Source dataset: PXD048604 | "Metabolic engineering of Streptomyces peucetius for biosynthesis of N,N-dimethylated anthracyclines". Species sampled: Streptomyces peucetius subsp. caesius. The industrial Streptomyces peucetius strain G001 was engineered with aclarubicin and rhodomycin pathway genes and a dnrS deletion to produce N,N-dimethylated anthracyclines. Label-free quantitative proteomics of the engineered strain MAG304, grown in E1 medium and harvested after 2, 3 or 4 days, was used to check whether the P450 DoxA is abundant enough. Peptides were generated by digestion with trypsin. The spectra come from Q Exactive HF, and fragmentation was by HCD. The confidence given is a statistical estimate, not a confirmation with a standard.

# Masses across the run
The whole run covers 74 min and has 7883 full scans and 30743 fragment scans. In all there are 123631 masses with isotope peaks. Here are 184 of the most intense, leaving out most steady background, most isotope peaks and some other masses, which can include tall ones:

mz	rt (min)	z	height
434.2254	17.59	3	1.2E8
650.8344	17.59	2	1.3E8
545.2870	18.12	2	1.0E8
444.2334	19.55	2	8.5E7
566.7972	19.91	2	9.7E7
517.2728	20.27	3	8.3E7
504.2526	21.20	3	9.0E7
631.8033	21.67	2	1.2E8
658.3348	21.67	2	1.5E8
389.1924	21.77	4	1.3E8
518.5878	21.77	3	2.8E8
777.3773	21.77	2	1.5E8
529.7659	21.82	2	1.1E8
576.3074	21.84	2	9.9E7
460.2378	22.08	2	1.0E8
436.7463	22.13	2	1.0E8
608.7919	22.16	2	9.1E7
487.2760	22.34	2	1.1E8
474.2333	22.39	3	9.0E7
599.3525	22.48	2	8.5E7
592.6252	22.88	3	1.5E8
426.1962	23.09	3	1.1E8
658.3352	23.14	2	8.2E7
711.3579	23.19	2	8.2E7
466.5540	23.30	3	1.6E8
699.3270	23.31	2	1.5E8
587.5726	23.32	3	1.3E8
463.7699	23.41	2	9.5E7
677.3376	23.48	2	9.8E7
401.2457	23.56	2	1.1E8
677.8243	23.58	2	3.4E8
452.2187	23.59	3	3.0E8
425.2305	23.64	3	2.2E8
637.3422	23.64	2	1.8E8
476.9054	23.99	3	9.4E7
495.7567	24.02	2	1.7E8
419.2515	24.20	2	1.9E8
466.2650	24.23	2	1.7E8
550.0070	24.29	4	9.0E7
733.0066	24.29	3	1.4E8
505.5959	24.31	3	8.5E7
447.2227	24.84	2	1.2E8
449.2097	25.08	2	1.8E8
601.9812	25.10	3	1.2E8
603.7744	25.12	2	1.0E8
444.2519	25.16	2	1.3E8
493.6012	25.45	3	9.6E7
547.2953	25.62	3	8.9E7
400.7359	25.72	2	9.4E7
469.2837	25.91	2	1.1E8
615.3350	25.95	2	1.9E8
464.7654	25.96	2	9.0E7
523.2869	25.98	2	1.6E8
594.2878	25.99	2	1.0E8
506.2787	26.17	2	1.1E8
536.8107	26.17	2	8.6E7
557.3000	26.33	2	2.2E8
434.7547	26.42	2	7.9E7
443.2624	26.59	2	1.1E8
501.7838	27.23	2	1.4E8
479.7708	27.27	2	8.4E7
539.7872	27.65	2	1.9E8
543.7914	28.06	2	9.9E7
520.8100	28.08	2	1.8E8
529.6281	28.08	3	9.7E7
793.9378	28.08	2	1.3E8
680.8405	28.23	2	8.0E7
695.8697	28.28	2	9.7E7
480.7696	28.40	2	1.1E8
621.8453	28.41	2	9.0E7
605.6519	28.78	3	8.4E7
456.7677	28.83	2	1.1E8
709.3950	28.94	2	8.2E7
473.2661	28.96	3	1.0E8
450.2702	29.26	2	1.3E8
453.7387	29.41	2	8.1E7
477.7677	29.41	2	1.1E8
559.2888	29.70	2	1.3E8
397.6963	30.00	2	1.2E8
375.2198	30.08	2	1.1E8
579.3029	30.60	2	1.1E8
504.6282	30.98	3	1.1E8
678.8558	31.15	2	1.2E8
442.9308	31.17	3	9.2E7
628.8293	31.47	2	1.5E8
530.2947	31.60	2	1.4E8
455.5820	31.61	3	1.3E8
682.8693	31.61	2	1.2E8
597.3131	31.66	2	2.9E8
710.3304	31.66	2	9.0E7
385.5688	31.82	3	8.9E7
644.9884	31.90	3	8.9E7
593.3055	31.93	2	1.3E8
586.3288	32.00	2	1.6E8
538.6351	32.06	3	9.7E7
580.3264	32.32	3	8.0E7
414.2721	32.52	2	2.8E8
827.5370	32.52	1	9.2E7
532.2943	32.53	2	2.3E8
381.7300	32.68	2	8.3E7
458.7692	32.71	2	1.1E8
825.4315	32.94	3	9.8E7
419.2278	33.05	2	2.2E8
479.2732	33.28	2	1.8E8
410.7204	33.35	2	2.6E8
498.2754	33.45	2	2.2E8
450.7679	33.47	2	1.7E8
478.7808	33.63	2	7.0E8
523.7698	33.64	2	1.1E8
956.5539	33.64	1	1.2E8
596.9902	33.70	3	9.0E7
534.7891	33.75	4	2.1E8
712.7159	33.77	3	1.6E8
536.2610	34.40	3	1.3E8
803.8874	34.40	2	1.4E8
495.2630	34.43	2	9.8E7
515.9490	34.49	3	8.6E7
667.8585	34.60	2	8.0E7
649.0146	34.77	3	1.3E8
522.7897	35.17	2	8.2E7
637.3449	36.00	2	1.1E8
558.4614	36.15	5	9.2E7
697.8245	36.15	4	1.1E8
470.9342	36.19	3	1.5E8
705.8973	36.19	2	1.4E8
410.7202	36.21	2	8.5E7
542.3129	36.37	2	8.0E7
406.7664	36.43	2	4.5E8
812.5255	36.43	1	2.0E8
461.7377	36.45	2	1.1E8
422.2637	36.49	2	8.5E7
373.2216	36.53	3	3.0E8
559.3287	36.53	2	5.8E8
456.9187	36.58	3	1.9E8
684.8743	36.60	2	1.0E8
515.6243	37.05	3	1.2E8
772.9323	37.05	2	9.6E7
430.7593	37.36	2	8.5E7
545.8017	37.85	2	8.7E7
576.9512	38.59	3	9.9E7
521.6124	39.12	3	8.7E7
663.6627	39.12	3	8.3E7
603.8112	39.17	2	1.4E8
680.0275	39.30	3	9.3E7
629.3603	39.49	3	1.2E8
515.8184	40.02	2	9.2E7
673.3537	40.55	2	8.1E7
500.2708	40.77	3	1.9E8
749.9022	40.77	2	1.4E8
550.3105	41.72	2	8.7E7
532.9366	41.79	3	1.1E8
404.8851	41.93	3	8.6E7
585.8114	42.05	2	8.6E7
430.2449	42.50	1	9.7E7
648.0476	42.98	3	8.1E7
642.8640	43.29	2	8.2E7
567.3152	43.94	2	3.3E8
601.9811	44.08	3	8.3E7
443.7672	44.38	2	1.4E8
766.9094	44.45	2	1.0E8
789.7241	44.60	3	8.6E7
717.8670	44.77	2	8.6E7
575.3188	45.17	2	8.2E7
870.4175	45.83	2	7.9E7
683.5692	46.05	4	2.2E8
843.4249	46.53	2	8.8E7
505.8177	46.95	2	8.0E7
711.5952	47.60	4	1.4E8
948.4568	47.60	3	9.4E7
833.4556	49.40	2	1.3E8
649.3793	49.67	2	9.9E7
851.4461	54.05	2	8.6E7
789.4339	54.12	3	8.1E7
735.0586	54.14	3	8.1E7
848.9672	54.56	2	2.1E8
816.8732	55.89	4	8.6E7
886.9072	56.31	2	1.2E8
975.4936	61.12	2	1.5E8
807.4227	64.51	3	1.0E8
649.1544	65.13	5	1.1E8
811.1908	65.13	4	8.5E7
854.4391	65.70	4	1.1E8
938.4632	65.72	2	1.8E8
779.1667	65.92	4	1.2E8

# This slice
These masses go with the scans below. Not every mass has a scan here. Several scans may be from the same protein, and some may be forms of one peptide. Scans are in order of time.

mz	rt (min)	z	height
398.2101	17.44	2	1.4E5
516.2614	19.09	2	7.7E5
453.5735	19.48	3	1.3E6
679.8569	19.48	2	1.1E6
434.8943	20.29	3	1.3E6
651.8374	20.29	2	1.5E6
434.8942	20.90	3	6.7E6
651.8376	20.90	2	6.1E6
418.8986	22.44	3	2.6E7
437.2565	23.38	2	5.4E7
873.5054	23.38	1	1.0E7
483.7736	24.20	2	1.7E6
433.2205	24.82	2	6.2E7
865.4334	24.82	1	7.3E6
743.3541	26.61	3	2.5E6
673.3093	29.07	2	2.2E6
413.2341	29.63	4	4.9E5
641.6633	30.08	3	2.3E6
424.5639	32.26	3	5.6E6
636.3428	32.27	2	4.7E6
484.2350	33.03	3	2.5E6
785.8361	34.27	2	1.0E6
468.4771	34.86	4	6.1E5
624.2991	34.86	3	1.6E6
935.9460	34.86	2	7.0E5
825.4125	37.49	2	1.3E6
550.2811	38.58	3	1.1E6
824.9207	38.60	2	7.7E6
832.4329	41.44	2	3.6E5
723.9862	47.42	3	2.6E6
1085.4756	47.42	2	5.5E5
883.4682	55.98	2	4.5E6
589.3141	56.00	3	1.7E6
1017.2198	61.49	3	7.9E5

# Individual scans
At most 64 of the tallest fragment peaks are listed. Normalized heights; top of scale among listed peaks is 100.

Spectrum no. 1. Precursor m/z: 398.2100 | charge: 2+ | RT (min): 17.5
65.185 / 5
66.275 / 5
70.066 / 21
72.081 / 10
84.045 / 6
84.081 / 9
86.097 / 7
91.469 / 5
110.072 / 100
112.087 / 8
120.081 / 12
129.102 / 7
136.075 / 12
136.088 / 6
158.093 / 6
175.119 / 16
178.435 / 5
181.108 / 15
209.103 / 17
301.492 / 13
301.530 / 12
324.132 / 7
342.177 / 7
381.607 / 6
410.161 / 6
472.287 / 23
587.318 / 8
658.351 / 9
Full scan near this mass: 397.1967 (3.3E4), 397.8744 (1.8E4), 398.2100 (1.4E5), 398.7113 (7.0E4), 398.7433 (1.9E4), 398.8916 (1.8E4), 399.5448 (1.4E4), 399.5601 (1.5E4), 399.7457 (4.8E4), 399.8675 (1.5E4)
Interpretation: HADLPSR (confidence 0.95)
Source protein: Acyl-CoA carboxylase subunit beta (OGH68_26200, A0ABY6IC74)
Assigned peaks: 175.119 is y1; 472.287 is y4; 587.318 is y5; 658.351 is y6; 209.103 is b2; 324.132 is b3; 158.093 is y1-17; 342.177 is y3-17; 181.108 is a2; 70.066 is imm P; 86.097 is imm L/I; 110.072 is imm H; 112.087 is imm R-17

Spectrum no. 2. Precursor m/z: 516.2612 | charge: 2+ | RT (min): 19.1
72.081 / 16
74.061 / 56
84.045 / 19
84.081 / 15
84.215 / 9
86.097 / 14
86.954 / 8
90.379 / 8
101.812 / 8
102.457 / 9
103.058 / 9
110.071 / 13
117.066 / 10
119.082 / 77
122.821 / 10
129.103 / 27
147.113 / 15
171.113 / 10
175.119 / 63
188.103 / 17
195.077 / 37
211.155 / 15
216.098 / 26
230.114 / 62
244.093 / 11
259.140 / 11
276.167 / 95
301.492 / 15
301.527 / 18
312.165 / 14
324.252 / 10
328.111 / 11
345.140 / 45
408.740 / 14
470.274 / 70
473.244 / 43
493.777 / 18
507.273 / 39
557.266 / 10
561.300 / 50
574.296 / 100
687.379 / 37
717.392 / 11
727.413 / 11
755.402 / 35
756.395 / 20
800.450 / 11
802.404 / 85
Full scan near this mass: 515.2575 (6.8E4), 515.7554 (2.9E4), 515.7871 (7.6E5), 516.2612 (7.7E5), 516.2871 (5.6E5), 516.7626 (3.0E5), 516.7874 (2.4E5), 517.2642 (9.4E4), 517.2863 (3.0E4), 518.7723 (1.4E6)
Interpretation: TQDITGSGPR (confidence 0.99)
Assigned peaks: 175.119 is y1; 473.244 is y5; 574.296 is y6; 687.379 is y7; 802.404 is y8; 230.114 is b2; 345.140 is b3; 312.165 is y3-17; 557.266 is y6-17; 328.111 is b3-17; 74.061 is a1; 216.098 is QD-28 internal; 244.093 is QD internal; 84.045 is imm Q-17; 86.097 is imm L/I

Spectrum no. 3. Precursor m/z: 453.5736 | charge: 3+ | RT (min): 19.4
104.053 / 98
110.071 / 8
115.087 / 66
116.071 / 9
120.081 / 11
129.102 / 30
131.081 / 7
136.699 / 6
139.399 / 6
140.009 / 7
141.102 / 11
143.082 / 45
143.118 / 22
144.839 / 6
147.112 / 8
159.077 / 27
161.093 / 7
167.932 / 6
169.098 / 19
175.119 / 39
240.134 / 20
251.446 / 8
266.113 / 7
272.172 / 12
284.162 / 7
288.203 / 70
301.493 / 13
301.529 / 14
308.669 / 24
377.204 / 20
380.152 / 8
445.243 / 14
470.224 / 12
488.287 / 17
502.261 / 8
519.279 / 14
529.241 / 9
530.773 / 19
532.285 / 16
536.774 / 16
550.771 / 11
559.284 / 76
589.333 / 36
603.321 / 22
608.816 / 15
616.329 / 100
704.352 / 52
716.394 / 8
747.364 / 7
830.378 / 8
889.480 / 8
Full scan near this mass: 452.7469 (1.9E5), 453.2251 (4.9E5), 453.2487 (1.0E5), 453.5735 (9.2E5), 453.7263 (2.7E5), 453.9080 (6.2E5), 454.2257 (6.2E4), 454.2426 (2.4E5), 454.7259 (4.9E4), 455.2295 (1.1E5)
Interpretation: AAVGGNK[Carbamidomethyl]DTAEIR (confidence 0.90)
Assigned peaks: 175.119 is y1; 288.203 is y2; 488.287 is y4; 589.333 is y5; 704.352 is y6; 889.480 is y7; 445.243 is y7^2; 502.261 is y8^2; 530.773 is y9^2; 559.284 is y10^2; 608.816 is y11^2; 143.082 is b2; 550.771 is y10-17^2; 115.087 is a2

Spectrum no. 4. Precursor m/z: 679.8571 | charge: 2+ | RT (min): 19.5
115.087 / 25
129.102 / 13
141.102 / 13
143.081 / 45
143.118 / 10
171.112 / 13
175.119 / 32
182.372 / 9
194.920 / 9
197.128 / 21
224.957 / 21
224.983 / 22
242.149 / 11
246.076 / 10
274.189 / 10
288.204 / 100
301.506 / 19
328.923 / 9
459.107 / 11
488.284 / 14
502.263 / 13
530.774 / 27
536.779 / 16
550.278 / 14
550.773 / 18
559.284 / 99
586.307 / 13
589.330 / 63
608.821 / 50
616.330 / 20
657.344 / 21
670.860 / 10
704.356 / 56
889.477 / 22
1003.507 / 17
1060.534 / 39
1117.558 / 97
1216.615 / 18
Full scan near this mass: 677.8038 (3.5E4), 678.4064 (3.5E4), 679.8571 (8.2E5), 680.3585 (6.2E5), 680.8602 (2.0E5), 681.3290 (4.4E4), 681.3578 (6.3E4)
The same neutral mass as scan 3, at another charge and at about the same time. Recurring here: that scan's y4, y5, y6, y7, y8^2, y9^2, y10^2 and y11^2.
Interpretation: AAVGGNK[Carbamidomethyl]DTAEIR (confidence 0.75)
Assigned peaks: 175.119 is y1; 288.204 is y2; 488.284 is y4; 589.330 is y5; 704.356 is y6; 889.477 is y7; 1003.507 is y8; 502.263 is y8^2; 1060.534 is y9; 530.774 is y9^2; 1117.558 is y10; 559.284 is y10^2; 1216.615 is y11; 608.821 is y11^2; 143.081 is b2; 242.149 is b3; 550.278 is y10-18^2; 550.773 is y10-17^2; 115.087 is a2; 670.860 is precursor-18^2; 143.118 is AV-28 internal; 171.112 is AV internal

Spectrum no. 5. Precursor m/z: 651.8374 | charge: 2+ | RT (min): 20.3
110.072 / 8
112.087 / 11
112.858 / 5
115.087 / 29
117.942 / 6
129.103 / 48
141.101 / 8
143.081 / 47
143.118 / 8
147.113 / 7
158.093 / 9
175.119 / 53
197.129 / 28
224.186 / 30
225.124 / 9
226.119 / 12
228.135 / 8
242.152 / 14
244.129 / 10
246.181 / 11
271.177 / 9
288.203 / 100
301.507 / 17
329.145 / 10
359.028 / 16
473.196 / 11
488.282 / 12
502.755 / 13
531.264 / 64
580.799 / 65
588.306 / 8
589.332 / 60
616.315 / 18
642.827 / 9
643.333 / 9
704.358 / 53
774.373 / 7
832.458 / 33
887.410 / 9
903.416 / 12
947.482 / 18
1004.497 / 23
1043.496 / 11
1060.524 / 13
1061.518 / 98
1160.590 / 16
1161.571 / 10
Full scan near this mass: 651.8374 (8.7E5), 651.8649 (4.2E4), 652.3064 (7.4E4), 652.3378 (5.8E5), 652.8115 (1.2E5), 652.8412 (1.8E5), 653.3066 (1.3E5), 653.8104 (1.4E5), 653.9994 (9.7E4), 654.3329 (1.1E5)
Relative to scan 3, this peptide measures about 56.04 Da lighter. Shared peaks include scan 3's b2, y1, y2, y4, y5 and y6. Moved by the same mass, divided by the ion's charge: that scan's y9^2 to 502.755, y10^2 to 531.264, y11^2 to 580.799.
Interpretation: AAVGGN[Deamidated]KDTAEIR (confidence 0.99)
Assigned peaks: 175.119 is y1; 288.203 is y2; 488.282 is y4; 589.332 is y5; 704.358 is y6; 832.458 is y7; 947.482 is y8; 1004.497 is y9; 502.755 is y9^2; 1061.518 is y10; 531.264 is y10^2; 1160.590 is y11; 580.799 is y11^2; 616.315 is y12^2; 143.081 is b2; 242.152 is b3; 158.093 is y1-17; 271.177 is y2-17; 115.087 is a2; 642.827 is precursor-18^2; 228.135 is AVG internal; 244.129 is N[Deamidated]K internal; 329.145 is VGGN[Deamidated] internal; 112.087 is imm R-17; 643.333 is precursor-18^2 M+1

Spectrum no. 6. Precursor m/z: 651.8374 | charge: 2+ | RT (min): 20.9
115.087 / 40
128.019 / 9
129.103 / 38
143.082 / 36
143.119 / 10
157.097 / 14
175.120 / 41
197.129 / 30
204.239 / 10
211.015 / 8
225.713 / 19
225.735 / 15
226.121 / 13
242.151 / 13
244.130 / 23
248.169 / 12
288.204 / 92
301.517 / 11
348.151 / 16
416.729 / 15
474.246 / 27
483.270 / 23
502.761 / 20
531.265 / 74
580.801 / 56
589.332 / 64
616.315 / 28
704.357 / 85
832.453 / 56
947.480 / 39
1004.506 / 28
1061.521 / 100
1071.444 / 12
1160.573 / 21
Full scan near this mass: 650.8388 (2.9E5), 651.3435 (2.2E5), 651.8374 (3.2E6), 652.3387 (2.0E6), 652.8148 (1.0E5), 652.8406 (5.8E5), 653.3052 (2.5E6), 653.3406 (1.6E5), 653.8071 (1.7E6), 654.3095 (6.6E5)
Same precursor as scan 5. The peaks in common include that scan's y7, y8, y9, y9^2, y10, y10^2, y11^2 and y12^2.
Interpretation: AAVGGN[Deamidated]KDTAEIR (confidence 0.99)
Assigned peaks: 175.120 is y1; 288.204 is y2; 589.332 is y5; 704.357 is y6; 832.453 is y7; 416.729 is y7^2; 947.480 is y8; 474.246 is y8^2; 1004.506 is y9; 502.761 is y9^2; 1061.521 is y10; 531.265 is y10^2; 580.801 is y11^2; 616.315 is y12^2; 143.082 is b2; 242.151 is b3; 115.087 is a2; 129.103 is VG-28 internal; 157.097 is VG internal; 244.130 is N[Deamidated]K internal

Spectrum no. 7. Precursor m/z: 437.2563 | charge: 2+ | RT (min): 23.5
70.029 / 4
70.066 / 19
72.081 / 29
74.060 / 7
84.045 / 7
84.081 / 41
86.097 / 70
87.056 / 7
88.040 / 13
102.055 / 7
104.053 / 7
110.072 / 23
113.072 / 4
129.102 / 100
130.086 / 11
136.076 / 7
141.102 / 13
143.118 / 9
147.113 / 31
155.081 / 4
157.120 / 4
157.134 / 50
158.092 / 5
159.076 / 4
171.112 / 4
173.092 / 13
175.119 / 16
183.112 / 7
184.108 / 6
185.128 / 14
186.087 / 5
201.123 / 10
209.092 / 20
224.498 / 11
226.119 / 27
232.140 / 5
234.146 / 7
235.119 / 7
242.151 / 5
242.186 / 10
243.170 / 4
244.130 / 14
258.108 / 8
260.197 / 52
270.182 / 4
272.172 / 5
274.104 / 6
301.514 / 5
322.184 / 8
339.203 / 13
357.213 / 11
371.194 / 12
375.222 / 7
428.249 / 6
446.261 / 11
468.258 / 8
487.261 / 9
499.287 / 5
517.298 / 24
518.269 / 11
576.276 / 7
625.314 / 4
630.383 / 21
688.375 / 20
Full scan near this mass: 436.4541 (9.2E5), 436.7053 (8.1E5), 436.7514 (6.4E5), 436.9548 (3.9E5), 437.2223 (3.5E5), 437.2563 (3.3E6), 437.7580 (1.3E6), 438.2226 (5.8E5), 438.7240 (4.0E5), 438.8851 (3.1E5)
Interpretation: DKLAADLK (confidence 0.99)
Source protein: Helix-turn-helix domain-containing protein (OGH68_08015, A0ABY6I597)
Assigned peaks: 147.113 is y1; 260.197 is y2; 375.222 is y3; 446.261 is y4; 517.298 is y5; 630.383 is y6; 244.130 is b2; 357.213 is b3; 428.249 is b4; 499.287 is b5; 129.102 is y1-18; 130.086 is y1-17; 242.186 is y2-18; 243.170 is y2-17; 226.119 is b2-18; 339.203 is b3-18; 88.040 is a1; 258.108 is AAD internal; 371.194 is LAAD internal; 84.081 is imm K-17; 86.097 is imm L/I

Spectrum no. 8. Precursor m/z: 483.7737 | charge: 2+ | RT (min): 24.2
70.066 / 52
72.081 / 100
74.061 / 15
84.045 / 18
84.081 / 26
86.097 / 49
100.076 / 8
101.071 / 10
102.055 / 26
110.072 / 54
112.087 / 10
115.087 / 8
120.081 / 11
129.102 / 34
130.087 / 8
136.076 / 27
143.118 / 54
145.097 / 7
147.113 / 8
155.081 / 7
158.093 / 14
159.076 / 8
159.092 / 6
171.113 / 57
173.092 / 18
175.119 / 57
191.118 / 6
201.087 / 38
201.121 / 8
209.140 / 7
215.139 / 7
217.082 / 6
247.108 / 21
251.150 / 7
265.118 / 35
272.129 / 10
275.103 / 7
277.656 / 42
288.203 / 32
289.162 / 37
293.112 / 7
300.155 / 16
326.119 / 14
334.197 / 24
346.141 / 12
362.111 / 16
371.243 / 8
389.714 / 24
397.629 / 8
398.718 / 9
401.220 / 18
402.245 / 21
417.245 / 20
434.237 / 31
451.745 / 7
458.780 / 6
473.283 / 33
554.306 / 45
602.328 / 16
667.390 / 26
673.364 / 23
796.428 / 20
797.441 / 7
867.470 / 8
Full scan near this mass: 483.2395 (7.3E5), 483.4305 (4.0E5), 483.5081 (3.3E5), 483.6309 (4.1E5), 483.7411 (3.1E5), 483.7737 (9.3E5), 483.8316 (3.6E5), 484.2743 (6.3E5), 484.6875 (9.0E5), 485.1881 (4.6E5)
Interpretation: VAELHEIR (confidence 0.99)
Source protein: Acyl-CoA carboxylase subunit beta (OGH68_26200, A0ABY6IC74)
Assigned peaks: 175.119 is y1; 288.203 is y2; 417.245 is y3; 554.306 is y4; 277.656 is y4^2; 667.390 is y5; 334.197 is y5^2; 796.428 is y6; 398.718 is y6^2; 867.470 is y7; 434.237 is y7^2; 171.113 is b2; 300.155 is b3; 158.093 is y1-17; 389.714 is y6-18^2; 143.118 is a2; 173.092 is AE-28 internal; 201.087 is AE internal; 251.150 is LH internal; 72.081 is imm V; 84.045 is imm E-18; 86.097 is imm L/I; 102.055 is imm E; 110.072 is imm H; 112.087 is imm R-17

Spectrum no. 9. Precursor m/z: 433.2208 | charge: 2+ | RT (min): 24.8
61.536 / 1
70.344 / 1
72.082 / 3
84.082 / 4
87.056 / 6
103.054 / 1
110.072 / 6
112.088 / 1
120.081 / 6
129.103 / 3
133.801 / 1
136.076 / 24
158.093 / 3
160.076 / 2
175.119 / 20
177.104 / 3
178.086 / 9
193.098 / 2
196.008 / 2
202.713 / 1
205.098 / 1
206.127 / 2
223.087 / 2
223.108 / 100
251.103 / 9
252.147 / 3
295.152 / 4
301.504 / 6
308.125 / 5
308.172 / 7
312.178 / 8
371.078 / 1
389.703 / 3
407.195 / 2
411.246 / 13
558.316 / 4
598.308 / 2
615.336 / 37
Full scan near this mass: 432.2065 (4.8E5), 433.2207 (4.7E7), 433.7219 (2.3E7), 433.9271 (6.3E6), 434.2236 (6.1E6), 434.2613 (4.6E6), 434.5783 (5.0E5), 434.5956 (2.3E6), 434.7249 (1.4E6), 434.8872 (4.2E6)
Interpretation: SYGFVHR (confidence 0.99)
Source protein: Helix-turn-helix domain-containing protein (OGH68_08015, A0ABY6I597)
Assigned peaks: 175.119 is y1; 312.178 is y2; 411.246 is y3; 558.316 is y4; 615.336 is y5; 308.172 is y5^2; 389.703 is y6^2; 251.103 is b2; 308.125 is b3; 158.093 is y1-17; 295.152 is y2-17; 598.308 is y5-17; 223.108 is a2; 177.104 is GF-28 internal; 205.098 is GF internal; 72.082 is imm V; 110.072 is imm H; 112.088 is imm R-17; 120.081 is imm F; 136.076 is imm Y

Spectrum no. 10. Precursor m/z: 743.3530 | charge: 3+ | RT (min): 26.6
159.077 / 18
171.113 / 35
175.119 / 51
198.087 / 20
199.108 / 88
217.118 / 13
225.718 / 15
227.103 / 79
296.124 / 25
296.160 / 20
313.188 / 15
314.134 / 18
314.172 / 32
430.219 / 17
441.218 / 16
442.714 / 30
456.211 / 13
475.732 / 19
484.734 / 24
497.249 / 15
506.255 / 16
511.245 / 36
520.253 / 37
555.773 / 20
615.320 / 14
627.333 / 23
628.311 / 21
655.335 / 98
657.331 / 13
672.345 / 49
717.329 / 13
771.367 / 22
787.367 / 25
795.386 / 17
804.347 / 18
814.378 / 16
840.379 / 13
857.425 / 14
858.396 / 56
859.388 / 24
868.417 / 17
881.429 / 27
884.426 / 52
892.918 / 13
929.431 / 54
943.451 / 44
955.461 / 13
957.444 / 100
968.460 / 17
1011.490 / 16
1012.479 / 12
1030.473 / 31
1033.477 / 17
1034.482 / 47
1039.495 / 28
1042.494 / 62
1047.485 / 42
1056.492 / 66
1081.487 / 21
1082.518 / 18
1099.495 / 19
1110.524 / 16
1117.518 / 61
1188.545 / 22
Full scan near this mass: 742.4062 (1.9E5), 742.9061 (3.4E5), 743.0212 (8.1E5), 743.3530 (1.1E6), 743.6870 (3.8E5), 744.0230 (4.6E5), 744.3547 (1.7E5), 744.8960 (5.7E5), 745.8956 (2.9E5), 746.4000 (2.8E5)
Interpretation: LC[Carbamidomethyl]RGPAPESAASTASDRGEPTP via the M+1 peak (confidence 0.99)
Assigned peaks: 217.118 is y2; 314.172 is y3; 771.367 is y7; 858.396 is y8; 929.431 is y9; 1030.473 is y10; 1117.518 is y11; 1188.545 is y12; 430.219 is b3; 655.335 is b6; 881.429 is b8; 441.218 is b8^2; 968.460 is b9; 484.734 is b9^2; 1039.495 is b10; 520.253 is b10^2; 1110.524 is b11; 555.773 is b11^2; 892.918 is b18^2; 957.444 is b19^2; 1056.492 is b21^2; 199.108 is y2-18; 296.160 is y3-18; 840.379 is y8-18; 456.211 is y9-18^2; 1012.479 is y10-18; 1099.495 is y11-18; 475.732 is b9-18^2; 511.245 is b10-18^2; 1047.485 is b21-18^2; 159.077 is SA internal; 227.103 is PE internal; 296.124 is PES-18 internal; 314.134 is PES internal

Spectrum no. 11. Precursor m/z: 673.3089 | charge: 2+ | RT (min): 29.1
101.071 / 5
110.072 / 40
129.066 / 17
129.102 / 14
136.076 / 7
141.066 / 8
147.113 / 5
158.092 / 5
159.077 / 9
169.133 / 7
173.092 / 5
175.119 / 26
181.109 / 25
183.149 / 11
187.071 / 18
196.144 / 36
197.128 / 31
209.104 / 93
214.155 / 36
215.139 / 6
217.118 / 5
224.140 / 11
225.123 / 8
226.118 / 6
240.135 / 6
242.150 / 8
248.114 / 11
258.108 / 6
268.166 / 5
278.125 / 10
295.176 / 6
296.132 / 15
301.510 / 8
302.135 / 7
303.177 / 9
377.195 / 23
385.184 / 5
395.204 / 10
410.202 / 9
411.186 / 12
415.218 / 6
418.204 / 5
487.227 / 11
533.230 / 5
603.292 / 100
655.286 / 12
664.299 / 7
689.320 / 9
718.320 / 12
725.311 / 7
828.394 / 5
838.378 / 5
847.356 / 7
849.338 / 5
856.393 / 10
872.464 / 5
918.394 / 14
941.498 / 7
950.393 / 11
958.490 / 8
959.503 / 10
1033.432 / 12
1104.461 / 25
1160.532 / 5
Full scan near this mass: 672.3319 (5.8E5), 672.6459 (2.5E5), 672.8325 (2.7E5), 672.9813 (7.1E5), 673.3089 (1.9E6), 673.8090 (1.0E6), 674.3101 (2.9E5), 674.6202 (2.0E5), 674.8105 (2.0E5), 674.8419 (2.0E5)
Interpretation: QIADAEDPEAMR (confidence 0.99)
Source protein: Acyl-CoA carboxylase subunit beta (OGH68_26200, A0ABY6IC74)
Assigned peaks: 175.119 is y1; 377.195 is y3; 603.292 is y5; 718.320 is y6; 847.356 is y7; 918.394 is y8; 1033.432 is y9; 1104.461 is y10; 242.150 is b2; 158.092 is y1-17; 224.140 is b2-18; 225.123 is b2-17; 295.176 is b3-18; 410.202 is b4-18; 411.186 is b4-17; 725.311 is b7-18; 101.071 is a1; 214.155 is a2; 664.299 is precursor-18^2; 258.108 is ADA internal

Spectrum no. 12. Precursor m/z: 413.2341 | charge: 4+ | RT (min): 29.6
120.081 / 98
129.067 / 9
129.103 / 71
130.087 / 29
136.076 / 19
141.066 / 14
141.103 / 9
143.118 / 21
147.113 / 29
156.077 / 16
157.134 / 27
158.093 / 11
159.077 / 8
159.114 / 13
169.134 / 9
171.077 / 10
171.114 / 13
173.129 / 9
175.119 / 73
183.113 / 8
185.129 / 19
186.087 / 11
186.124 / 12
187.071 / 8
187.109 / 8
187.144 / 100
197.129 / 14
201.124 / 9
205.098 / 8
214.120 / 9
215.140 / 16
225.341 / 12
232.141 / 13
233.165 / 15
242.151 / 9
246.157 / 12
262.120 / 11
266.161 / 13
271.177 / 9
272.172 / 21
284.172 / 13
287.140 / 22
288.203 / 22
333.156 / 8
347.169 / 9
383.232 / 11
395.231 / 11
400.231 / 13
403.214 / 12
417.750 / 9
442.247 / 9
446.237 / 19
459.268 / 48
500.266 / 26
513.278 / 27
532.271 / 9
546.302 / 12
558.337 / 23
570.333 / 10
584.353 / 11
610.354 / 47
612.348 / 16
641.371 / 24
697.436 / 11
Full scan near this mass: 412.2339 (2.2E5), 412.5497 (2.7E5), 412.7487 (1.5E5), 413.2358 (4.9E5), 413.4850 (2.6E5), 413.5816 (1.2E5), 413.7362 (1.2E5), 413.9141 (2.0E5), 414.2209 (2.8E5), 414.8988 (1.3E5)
Interpretation: IFGGALGEAHATKIHK (confidence 0.90)
Source protein: Acyl-CoA carboxylase subunit beta (OGH68_26200, A0ABY6IC74)
Assigned peaks: 147.113 is y1; 284.172 is y2; 697.436 is y6; 417.750 is y7^2; 546.302 is y10^2; 446.237 is b5; 129.103 is y1-18; 130.087 is y1-17; 266.161 is y2-18; 233.165 is a2; 120.081 is imm F

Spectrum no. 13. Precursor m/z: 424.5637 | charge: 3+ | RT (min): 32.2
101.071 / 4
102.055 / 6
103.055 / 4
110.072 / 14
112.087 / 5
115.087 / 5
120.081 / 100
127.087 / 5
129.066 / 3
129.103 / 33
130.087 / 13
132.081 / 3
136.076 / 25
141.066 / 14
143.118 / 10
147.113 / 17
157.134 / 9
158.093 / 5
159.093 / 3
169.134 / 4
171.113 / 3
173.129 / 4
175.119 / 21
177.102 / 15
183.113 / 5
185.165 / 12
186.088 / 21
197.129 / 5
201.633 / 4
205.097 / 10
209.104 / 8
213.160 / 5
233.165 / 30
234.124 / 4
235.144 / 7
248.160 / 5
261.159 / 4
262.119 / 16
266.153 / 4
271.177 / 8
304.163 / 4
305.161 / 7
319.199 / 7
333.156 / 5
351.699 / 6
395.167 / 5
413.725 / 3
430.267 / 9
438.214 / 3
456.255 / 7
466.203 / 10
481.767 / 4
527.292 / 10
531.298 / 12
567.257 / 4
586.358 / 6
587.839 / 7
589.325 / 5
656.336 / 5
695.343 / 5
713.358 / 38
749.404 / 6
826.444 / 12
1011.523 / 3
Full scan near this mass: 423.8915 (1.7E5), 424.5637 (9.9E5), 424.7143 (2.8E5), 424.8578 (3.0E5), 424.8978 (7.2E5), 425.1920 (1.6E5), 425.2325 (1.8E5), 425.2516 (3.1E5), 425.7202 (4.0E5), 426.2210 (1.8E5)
Interpretation: IFGGALGEAHATK (confidence 0.99)
Source protein: Acyl-CoA carboxylase subunit beta (OGH68_26200, A0ABY6IC74)
Assigned peaks: 147.113 is y1; 248.160 is y2; 319.199 is y3; 456.255 is y4; 527.292 is y5; 656.336 is y6; 713.358 is y7; 826.444 is y8; 413.725 is y8^2; 1011.523 is y11; 261.159 is b2; 129.103 is y1-18; 130.087 is y1-17; 695.343 is y7-18; 233.165 is a2; 101.071 is GA-28 internal; 129.066 is GA internal; 143.118 is LG-28 internal; 171.113 is LG internal; 177.102 is FG-28 internal; 186.088 is GGA internal; 205.097 is FG internal; 209.104 is AH internal; 262.119 is FGG internal; 333.156 is FGGA internal; 395.167 is GEAH internal; 102.055 is imm E; 110.072 is imm H; 120.081 is imm F

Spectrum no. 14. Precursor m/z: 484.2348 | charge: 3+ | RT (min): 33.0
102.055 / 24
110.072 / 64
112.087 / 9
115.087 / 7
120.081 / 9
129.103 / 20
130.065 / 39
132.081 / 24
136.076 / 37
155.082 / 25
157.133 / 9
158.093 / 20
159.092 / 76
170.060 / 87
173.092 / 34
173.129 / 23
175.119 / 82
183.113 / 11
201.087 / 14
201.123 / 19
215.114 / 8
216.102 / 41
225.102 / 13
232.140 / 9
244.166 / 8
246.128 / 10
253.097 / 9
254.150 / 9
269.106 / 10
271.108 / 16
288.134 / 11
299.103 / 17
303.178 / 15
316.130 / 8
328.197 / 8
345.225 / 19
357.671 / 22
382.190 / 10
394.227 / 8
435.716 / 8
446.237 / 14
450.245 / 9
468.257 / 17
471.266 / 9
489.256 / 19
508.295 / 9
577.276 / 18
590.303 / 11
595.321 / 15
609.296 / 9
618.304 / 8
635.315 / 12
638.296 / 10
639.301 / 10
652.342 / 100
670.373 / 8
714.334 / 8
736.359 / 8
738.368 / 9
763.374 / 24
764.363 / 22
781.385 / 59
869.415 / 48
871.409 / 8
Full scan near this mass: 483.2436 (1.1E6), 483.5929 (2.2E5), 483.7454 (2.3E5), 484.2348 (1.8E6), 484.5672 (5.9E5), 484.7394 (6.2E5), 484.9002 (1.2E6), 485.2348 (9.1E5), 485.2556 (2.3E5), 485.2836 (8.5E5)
Interpretation: AELMHPYYAAER (confidence 0.90)
Source protein: Acyl-CoA carboxylase subunit beta (OGH68_26200, A0ABY6IC74)
Assigned peaks: 175.119 is y1; 446.237 is y4; 609.296 is y5; 869.415 is y7; 201.087 is b2; 158.093 is y1-17; 173.092 is a2; 382.190 is LMH internal; 102.055 is imm E; 110.072 is imm H; 112.087 is imm R-17; 136.076 is imm Y

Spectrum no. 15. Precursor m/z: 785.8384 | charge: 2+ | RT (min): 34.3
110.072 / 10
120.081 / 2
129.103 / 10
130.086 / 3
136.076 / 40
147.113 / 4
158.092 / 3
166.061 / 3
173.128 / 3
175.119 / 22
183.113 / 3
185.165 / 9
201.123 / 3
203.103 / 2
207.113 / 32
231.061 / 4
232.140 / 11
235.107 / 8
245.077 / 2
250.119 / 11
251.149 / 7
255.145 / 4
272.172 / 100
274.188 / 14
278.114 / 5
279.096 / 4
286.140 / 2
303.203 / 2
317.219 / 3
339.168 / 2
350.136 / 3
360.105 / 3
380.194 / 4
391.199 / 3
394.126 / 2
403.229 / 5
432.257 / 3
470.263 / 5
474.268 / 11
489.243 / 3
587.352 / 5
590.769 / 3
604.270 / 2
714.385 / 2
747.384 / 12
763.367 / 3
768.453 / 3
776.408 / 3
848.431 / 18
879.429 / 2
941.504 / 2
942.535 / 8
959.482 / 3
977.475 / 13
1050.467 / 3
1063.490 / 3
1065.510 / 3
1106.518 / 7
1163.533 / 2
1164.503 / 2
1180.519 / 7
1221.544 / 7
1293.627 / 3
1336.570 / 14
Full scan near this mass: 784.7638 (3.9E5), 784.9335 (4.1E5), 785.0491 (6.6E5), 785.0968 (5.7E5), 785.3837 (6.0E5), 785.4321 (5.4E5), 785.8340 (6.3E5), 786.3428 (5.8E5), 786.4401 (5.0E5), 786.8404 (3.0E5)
Interpretation: AYDDEETC[Carbamidomethyl]IAEVR (confidence 0.70); or AYDDEETC[Carbamidomethyl]LAEVR (confidence 0.25)
The I/L forms fit the peaks equally well.
Source protein: Acyl-CoA carboxylase subunit beta (OGH68_26200, A0ABY6IC74)
Assigned peaks, taking the likeliest candidate: 175.119 is y1; 274.188 is y2; 403.229 is y3; 474.268 is y4; 587.352 is y5; 747.384 is y6; 848.431 is y7; 977.475 is y8; 489.243 is y8^2; 1106.518 is y9; 1221.544 is y10; 1336.570 is y11; 235.107 is b2; 350.136 is b3; 158.092 is y1-17; 207.113 is a2; 231.061 is DD internal; 245.077 is DE internal; 279.096 is YD internal; 360.105 is DDE internal; 394.126 is YDD internal; 136.076 is imm Y

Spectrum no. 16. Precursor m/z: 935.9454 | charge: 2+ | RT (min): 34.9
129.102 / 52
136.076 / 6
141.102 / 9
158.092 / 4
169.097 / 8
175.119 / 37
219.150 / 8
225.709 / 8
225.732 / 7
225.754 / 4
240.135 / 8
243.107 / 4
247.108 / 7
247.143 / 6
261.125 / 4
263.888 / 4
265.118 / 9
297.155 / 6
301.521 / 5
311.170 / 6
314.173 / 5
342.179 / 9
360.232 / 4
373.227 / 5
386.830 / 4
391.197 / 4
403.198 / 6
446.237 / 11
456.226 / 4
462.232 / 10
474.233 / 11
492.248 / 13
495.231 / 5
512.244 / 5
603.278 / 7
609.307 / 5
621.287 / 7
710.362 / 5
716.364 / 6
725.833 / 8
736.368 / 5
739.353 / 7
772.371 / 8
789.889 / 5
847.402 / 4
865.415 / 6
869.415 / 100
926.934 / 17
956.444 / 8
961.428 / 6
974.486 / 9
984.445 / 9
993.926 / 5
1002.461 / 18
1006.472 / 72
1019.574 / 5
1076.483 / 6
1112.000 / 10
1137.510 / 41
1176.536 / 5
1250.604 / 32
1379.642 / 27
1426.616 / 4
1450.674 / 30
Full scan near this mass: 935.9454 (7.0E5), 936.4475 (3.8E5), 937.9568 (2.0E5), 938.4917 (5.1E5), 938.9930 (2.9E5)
Relative to scan 14, this peptide measures about 420.19 Da heavier. The peaks in common include that scan's y1, y4, y5 and y7. Moved by the same mass: that scan's b2 to 621.287 (b5 here).
Interpretation: EYKAELMHPYYAAER (confidence 0.99)
Source protein: Acyl-CoA carboxylase subunit beta (OGH68_26200, A0ABY6IC74)
Assigned peaks: 175.119 is y1; 446.237 is y4; 609.307 is y5; 772.371 is y6; 869.415 is y7; 1006.472 is y8; 1137.510 is y9; 1250.604 is y10; 1379.642 is y11; 1450.674 is y12; 725.833 is y12^2; 789.889 is y13^2; 492.248 is b4; 621.287 is b5; 865.415 is b7; 1002.461 is b8; 158.092 is y1-17; 495.231 is y8-17^2; 403.198 is b3-18; 474.233 is b4-18; 603.278 is b5-18; 716.364 is b6-18; 847.402 is b7-18; 984.445 is b8-18; 265.118 is a2; 926.934 is precursor-18^2; 261.125 is PY internal; 314.173 is AEL internal; 136.076 is imm Y

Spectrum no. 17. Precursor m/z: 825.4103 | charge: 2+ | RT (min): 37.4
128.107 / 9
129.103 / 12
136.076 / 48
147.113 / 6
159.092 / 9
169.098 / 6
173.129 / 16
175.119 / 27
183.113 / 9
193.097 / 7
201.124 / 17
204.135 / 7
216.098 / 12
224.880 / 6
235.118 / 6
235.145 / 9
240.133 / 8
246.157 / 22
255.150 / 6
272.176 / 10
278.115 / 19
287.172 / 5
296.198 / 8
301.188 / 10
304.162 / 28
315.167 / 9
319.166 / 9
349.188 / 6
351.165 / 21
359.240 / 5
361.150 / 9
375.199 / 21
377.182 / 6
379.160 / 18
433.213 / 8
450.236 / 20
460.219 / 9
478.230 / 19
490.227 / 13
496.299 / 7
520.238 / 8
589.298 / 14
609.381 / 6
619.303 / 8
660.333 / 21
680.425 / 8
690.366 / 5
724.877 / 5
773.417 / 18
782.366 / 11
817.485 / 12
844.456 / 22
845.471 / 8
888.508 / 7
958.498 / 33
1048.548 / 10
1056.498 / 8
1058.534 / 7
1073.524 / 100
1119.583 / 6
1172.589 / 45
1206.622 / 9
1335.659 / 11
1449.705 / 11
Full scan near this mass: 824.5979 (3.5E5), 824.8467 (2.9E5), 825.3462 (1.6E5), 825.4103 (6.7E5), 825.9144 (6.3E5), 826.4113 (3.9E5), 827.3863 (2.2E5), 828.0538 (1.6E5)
Interpretation: VTGGYVN[Deamidated]NALAVDEAR (confidence 0.98)
Assigned peaks: 175.119 is y1; 246.157 is y2; 375.199 is y3; 490.227 is y4; 589.298 is y5; 660.333 is y6; 773.417 is y7; 844.456 is y8; 958.498 is y9; 1073.524 is y10; 1172.589 is y11; 1335.659 is y12; 1449.705 is y14; 201.124 is b2; 315.167 is b4; 478.230 is b5; 1056.498 is y10-17; 183.113 is b2-18; 240.133 is b3-18; 460.219 is b5-18; 173.129 is a2; 287.172 is a4; 450.236 is a5; 216.098 is TGG internal; 278.115 is GGY internal; 377.182 is GGYV internal; 379.160 is TGGY internal; 136.076 is imm Y

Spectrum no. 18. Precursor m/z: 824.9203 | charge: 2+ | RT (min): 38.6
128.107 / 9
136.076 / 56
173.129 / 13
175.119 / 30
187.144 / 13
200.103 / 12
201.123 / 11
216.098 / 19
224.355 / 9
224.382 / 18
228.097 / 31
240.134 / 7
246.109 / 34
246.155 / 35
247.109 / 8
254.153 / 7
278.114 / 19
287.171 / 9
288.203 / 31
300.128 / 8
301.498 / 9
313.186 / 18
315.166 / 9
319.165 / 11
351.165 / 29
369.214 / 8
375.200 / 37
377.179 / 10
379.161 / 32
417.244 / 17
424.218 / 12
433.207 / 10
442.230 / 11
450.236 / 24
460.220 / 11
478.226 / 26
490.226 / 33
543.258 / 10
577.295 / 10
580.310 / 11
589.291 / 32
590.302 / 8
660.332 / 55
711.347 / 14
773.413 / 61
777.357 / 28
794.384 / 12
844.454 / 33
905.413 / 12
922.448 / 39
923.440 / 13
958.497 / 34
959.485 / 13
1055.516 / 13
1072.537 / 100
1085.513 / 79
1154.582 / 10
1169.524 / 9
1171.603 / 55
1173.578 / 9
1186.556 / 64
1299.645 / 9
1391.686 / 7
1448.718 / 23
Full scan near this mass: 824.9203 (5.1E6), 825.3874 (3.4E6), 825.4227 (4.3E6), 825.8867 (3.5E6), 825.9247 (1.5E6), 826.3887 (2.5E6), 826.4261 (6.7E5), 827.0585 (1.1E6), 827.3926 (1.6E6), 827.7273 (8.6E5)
Against scan 17, this peptide measures about 0.98 Da lighter. Recurring here: scan 17's y2, y3, y4, y5, y6, y7, y8 and y9. Shifted by that mass: scan 17's y10 to 1072.537, y11 to 1171.603, y14 to 1448.718.
Interpretation: VTGGYVNNALAVDEAR (confidence 0.99)
Assigned peaks: 175.119 is y1; 246.155 is y2; 375.200 is y3; 490.226 is y4; 589.291 is y5; 660.332 is y6; 773.413 is y7; 844.454 is y8; 958.497 is y9; 1072.537 is y10; 1171.603 is y11; 1391.686 is y13; 1448.718 is y14; 201.123 is b2; 315.166 is b4; 478.226 is b5; 577.295 is b6; 1055.516 is y10-17; 1154.582 is y11-17; 240.134 is b3-18; 460.220 is b5-18; 173.129 is a2; 287.171 is a4; 450.236 is a5; 216.098 is TGG internal; 278.114 is GGY internal; 300.128 is NNA internal; 377.179 is YVN internal; 379.161 is TGGY internal; 136.076 is imm Y

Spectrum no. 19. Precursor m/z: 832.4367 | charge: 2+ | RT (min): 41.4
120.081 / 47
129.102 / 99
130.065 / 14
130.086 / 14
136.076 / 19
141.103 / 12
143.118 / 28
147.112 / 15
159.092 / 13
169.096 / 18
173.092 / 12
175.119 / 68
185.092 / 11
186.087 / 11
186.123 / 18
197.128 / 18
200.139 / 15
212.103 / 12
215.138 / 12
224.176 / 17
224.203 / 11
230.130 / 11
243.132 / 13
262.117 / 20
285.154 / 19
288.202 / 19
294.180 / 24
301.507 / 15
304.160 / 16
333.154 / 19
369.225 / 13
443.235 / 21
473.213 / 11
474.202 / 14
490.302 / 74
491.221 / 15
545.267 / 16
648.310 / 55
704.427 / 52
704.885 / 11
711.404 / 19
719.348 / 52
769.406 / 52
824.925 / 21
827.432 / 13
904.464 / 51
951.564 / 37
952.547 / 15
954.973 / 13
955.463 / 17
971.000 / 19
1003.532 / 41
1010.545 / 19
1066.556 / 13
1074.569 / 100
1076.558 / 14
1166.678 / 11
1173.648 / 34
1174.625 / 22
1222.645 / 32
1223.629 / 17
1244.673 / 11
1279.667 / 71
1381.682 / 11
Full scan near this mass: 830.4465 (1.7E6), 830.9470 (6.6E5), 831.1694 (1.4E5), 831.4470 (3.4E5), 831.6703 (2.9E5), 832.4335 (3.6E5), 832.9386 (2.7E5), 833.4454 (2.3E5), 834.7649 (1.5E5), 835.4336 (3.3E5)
Interpretation: none found

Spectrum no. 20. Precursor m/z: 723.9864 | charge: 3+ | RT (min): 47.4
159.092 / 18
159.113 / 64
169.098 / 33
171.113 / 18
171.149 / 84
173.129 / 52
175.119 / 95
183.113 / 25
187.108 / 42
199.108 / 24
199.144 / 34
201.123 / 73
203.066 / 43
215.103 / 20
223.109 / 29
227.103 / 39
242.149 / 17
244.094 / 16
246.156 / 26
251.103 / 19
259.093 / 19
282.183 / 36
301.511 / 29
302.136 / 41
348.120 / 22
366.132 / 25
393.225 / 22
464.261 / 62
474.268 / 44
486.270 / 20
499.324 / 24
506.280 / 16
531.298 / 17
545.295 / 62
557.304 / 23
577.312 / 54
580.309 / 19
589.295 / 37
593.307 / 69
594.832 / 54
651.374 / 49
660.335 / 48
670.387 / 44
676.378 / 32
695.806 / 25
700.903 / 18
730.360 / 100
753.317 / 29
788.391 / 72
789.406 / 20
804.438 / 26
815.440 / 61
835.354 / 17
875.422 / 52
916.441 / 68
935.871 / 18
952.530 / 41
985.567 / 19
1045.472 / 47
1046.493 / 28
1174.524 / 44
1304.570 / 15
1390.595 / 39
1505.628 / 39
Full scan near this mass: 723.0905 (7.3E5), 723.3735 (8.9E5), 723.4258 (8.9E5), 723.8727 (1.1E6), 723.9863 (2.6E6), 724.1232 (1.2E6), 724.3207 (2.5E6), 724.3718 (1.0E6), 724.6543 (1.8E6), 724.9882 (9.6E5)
Interpretation: ISVDSYDSEEEWHEAFAR (confidence 0.99)
Assigned peaks: 175.119 is y1; 246.156 is y2; 393.225 is y3; 464.261 is y4; 593.307 is y5; 730.360 is y6; 916.441 is y7; 1045.472 is y8; 1174.524 is y9; 1390.595 is y11; 695.806 is y11^2; 1505.628 is y12; 753.317 is y12^2; 935.871 is y15^2; 201.123 is b2; 183.113 is b2-18; 282.183 is b3-18; 173.129 is a2; 302.136 is SVD internal; 348.120 is DSY-18 internal; 366.132 is DSY internal; 159.092 is imm W

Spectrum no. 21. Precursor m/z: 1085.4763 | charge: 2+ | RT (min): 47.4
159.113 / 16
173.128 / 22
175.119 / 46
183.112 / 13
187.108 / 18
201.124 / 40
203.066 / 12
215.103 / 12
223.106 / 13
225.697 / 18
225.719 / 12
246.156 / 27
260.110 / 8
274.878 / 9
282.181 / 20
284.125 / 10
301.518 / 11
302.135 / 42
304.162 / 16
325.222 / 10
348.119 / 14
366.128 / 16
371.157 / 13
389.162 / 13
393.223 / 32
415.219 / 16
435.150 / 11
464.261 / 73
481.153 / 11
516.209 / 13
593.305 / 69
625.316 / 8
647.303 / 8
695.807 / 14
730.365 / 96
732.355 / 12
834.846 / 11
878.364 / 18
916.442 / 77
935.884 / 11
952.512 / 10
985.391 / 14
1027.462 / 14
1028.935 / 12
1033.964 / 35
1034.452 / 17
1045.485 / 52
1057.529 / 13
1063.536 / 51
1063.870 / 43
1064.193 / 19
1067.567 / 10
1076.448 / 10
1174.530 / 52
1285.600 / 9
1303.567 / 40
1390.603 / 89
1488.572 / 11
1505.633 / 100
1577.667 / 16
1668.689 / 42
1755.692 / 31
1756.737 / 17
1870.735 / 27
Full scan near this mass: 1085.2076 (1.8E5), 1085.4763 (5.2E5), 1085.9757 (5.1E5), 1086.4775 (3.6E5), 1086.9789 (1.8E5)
The same neutral mass as scan 20, at another charge and at about the same time. Recurring here: that scan's y6, y7, y8, y9, y11, y11^2, y12 and y15^2.
Interpretation: ISVDSYDSEEEWHEAFAR (confidence 0.99)
Assigned peaks: 175.119 is y1; 246.156 is y2; 393.223 is y3; 464.261 is y4; 593.305 is y5; 730.365 is y6; 916.442 is y7; 1045.485 is y8; 1174.530 is y9; 1303.567 is y10; 1390.603 is y11; 695.807 is y11^2; 1505.633 is y12; 1668.689 is y13; 834.846 is y13^2; 878.364 is y14^2; 1870.735 is y15; 935.884 is y15^2; 1028.935 is y17^2; 201.124 is b2; 415.219 is b4; 1027.462 is y8-18; 183.112 is b2-18; 282.181 is b3-18; 647.303 is b6-18; 173.128 is a2; 159.113 is SV-28 internal; 187.108 is SV internal; 203.066 is DS internal; 215.103 is VD internal; 284.125 is SVD-18 internal; 302.135 is SVD internal; 348.119 is DSY-18 internal; 366.128 is DSY internal; 481.153 is DSYD internal

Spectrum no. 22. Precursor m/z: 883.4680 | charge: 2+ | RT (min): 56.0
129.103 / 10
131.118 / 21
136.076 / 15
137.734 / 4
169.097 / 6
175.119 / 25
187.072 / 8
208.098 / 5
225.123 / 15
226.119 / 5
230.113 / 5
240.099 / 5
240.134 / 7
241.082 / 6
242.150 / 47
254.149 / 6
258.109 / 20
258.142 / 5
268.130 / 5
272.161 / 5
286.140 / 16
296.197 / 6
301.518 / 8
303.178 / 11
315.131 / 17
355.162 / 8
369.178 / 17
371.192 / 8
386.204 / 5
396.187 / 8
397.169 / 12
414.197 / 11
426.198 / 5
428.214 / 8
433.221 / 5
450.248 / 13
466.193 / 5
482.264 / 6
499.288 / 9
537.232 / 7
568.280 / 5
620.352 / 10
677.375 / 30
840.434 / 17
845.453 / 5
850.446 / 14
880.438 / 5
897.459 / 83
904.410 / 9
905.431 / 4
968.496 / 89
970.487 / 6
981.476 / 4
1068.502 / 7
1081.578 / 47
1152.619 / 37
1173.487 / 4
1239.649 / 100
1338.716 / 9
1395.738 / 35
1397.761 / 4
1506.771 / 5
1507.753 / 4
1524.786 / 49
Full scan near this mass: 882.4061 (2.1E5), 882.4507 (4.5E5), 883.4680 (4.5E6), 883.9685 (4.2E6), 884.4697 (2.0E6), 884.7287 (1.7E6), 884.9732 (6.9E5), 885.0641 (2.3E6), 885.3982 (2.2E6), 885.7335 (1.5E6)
Interpretation: IQEGVSALAGYGGIFQR (confidence 0.99)
Source protein: Acyl-CoA carboxylase subunit beta (OGH68_26200, A0ABY6IC74)
Assigned peaks: 175.119 is y1; 303.178 is y2; 450.248 is y3; 620.352 is y5; 677.375 is y6; 840.434 is y7; 897.459 is y8; 968.496 is y9; 1081.578 is y10; 1152.619 is y11; 1239.649 is y12; 1338.716 is y13; 1395.738 is y14; 1524.786 is y15; 242.150 is b2; 371.192 is b3; 428.214 is b4; 433.221 is y3-17; 880.438 is y8-17; 1506.771 is y15-18; 1507.753 is y15-17; 225.123 is b2-17; 187.072 is EG internal; 230.113 is QE-28 internal; 240.099 is QE-18 internal; 254.149 is SAL-18 internal; 258.109 is QE internal; 268.130 is EGV-18 internal; 272.161 is SAL internal; 286.140 is EGV internal; 315.131 is QEG internal; 414.197 is QEGV internal; 136.076 is imm Y

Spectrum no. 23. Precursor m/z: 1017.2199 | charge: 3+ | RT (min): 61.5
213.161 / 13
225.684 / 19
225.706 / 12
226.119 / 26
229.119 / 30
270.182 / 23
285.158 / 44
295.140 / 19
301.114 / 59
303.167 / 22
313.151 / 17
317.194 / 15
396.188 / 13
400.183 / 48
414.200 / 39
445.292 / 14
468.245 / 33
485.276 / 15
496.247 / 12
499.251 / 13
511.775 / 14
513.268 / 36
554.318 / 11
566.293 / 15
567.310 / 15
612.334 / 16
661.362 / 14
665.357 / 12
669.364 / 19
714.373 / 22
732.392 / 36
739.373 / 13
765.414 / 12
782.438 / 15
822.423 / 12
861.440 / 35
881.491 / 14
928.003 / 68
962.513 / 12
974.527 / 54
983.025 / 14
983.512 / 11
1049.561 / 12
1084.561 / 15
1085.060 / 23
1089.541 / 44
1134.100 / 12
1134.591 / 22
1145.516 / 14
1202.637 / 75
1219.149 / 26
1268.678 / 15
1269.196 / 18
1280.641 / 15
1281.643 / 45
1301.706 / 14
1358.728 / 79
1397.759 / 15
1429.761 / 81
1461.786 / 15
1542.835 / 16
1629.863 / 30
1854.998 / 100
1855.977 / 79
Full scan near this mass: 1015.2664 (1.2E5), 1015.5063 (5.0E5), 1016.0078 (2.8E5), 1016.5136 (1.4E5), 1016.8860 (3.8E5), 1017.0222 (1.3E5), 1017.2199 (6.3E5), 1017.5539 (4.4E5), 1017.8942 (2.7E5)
Interpretation: LDGQVVGIVANQPQSLAGVLDIEASEKAAR via the M+1 peak (confidence 0.99)
Source protein: Acyl-CoA carboxylase subunit beta (OGH68_26200, A0ABY6IC74)
Assigned peaks: 317.194 is y3; 445.292 is y4; 661.362 is y6; 732.392 is y7; 861.440 is y8; 974.527 is y9; 1089.541 is y10; 1202.637 is y11; 1301.706 is y12; 1358.728 is y13; 1429.761 is y14; 1542.835 is y15; 1629.863 is y16; 1854.998 is y18; 928.003 is y18^2; 1084.561 is y21^2; 1134.100 is y22^2; 1219.149 is y24^2; 1268.678 is y25^2; 229.119 is b2; 414.200 is b4; 513.268 is b5; 612.334 is b6; 669.364 is b7; 782.438 is b8; 983.025 is y19-18^2; 983.512 is y19-17^2; 396.188 is b4-18; 496.247 is b5-17; 765.414 is b8-17; 1049.561 is b11-17; 213.161 is IV internal; 226.119 is QP internal; 270.182 is VGI internal; 285.158 is GQV internal; 295.140 is PQS-18 internal; 301.114 is DGQ internal; 313.151 is PQS internal; 400.183 is DGQV internal; 1085.060 is y21^2 M+1

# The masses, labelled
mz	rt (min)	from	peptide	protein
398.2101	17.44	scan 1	HADLPSR	Acyl-CoA carboxylase subunit beta (A0ABY6IC74)
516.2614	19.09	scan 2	TQDITGSGPR	-
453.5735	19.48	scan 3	AAVGGNK[Carbamidomethyl]DTAEIR	-
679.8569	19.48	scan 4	AAVGGNK[Carbamidomethyl]DTAEIR (uncertain)	-
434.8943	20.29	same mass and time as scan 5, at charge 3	AAVGGN[Deamidated]KDTAEIR	-
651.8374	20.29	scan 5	AAVGGN[Deamidated]KDTAEIR	-
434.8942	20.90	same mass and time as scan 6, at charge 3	AAVGGN[Deamidated]KDTAEIR	-
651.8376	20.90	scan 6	AAVGGN[Deamidated]KDTAEIR	-
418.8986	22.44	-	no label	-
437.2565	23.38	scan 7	DKLAADLK	Helix-turn-helix domain-containing protein (A0ABY6I597)
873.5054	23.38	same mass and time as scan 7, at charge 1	DKLAADLK	Helix-turn-helix domain-containing protein (A0ABY6I597)
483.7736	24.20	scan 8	VAELHEIR	Acyl-CoA carboxylase subunit beta (A0ABY6IC74)
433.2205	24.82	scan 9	SYGFVHR	Helix-turn-helix domain-containing protein (A0ABY6I597)
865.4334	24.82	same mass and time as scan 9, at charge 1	SYGFVHR	Helix-turn-helix domain-containing protein (A0ABY6I597)
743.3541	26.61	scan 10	LC[Carbamidomethyl]RGPAPESAASTASDRGEPTP via the M+1 peak	-
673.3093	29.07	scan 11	QIADAEDPEAMR	Acyl-CoA carboxylase subunit beta (A0ABY6IC74)
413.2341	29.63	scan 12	IFGGALGEAHATKIHK	Acyl-CoA carboxylase subunit beta (A0ABY6IC74)
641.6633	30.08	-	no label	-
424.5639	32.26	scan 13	IFGGALGEAHATK	Acyl-CoA carboxylase subunit beta (A0ABY6IC74)
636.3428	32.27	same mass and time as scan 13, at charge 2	IFGGALGEAHATK	Acyl-CoA carboxylase subunit beta (A0ABY6IC74)
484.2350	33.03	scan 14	AELMHPYYAAER	Acyl-CoA carboxylase subunit beta (A0ABY6IC74)
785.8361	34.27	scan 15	AYDDEETC[Carbamidomethyl]IAEVR (I or L uncertain)	Acyl-CoA carboxylase subunit beta (A0ABY6IC74)
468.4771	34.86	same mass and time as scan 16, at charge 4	EYKAELMHPYYAAER	Acyl-CoA carboxylase subunit beta (A0ABY6IC74)
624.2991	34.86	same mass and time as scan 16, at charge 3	EYKAELMHPYYAAER	Acyl-CoA carboxylase subunit beta (A0ABY6IC74)
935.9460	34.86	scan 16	EYKAELMHPYYAAER	Acyl-CoA carboxylase subunit beta (A0ABY6IC74)
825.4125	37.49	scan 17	VTGGYVN[Deamidated]NALAVDEAR	-
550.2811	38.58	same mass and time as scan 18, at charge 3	VTGGYVNNALAVDEAR	-
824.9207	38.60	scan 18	VTGGYVNNALAVDEAR	-
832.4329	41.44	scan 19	no label	-
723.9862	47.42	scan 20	ISVDSYDSEEEWHEAFAR	-
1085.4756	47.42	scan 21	ISVDSYDSEEEWHEAFAR	-
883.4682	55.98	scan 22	IQEGVSALAGYGGIFQR	Acyl-CoA carboxylase subunit beta (A0ABY6IC74)
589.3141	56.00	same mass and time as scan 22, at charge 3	IQEGVSALAGYGGIFQR	Acyl-CoA carboxylase subunit beta (A0ABY6IC74)
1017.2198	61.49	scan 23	LDGQVVGIVANQPQSLAGVLDIEASEKAAR via the M+1 peak	Acyl-CoA carboxylase subunit beta (A0ABY6IC74)

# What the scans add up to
- Scans 1, 8, 11, 12, 13, 14, 15, 16, 22 and 23: 10 peptides of Acyl-CoA carboxylase subunit beta (OGH68_26200, A0ABY6IC74). These scans cover residues 18-25, 108-123, 146-162, 240-252, 327-356, 456-467, 473-487 and 514-520 of its 527 residues.
- Scans 7 and 9: 2 peptides of Helix-turn-helix domain-containing protein (OGH68_08015, A0ABY6I597). These scans cover residues 17-24 and 43-49 of its 73 residues.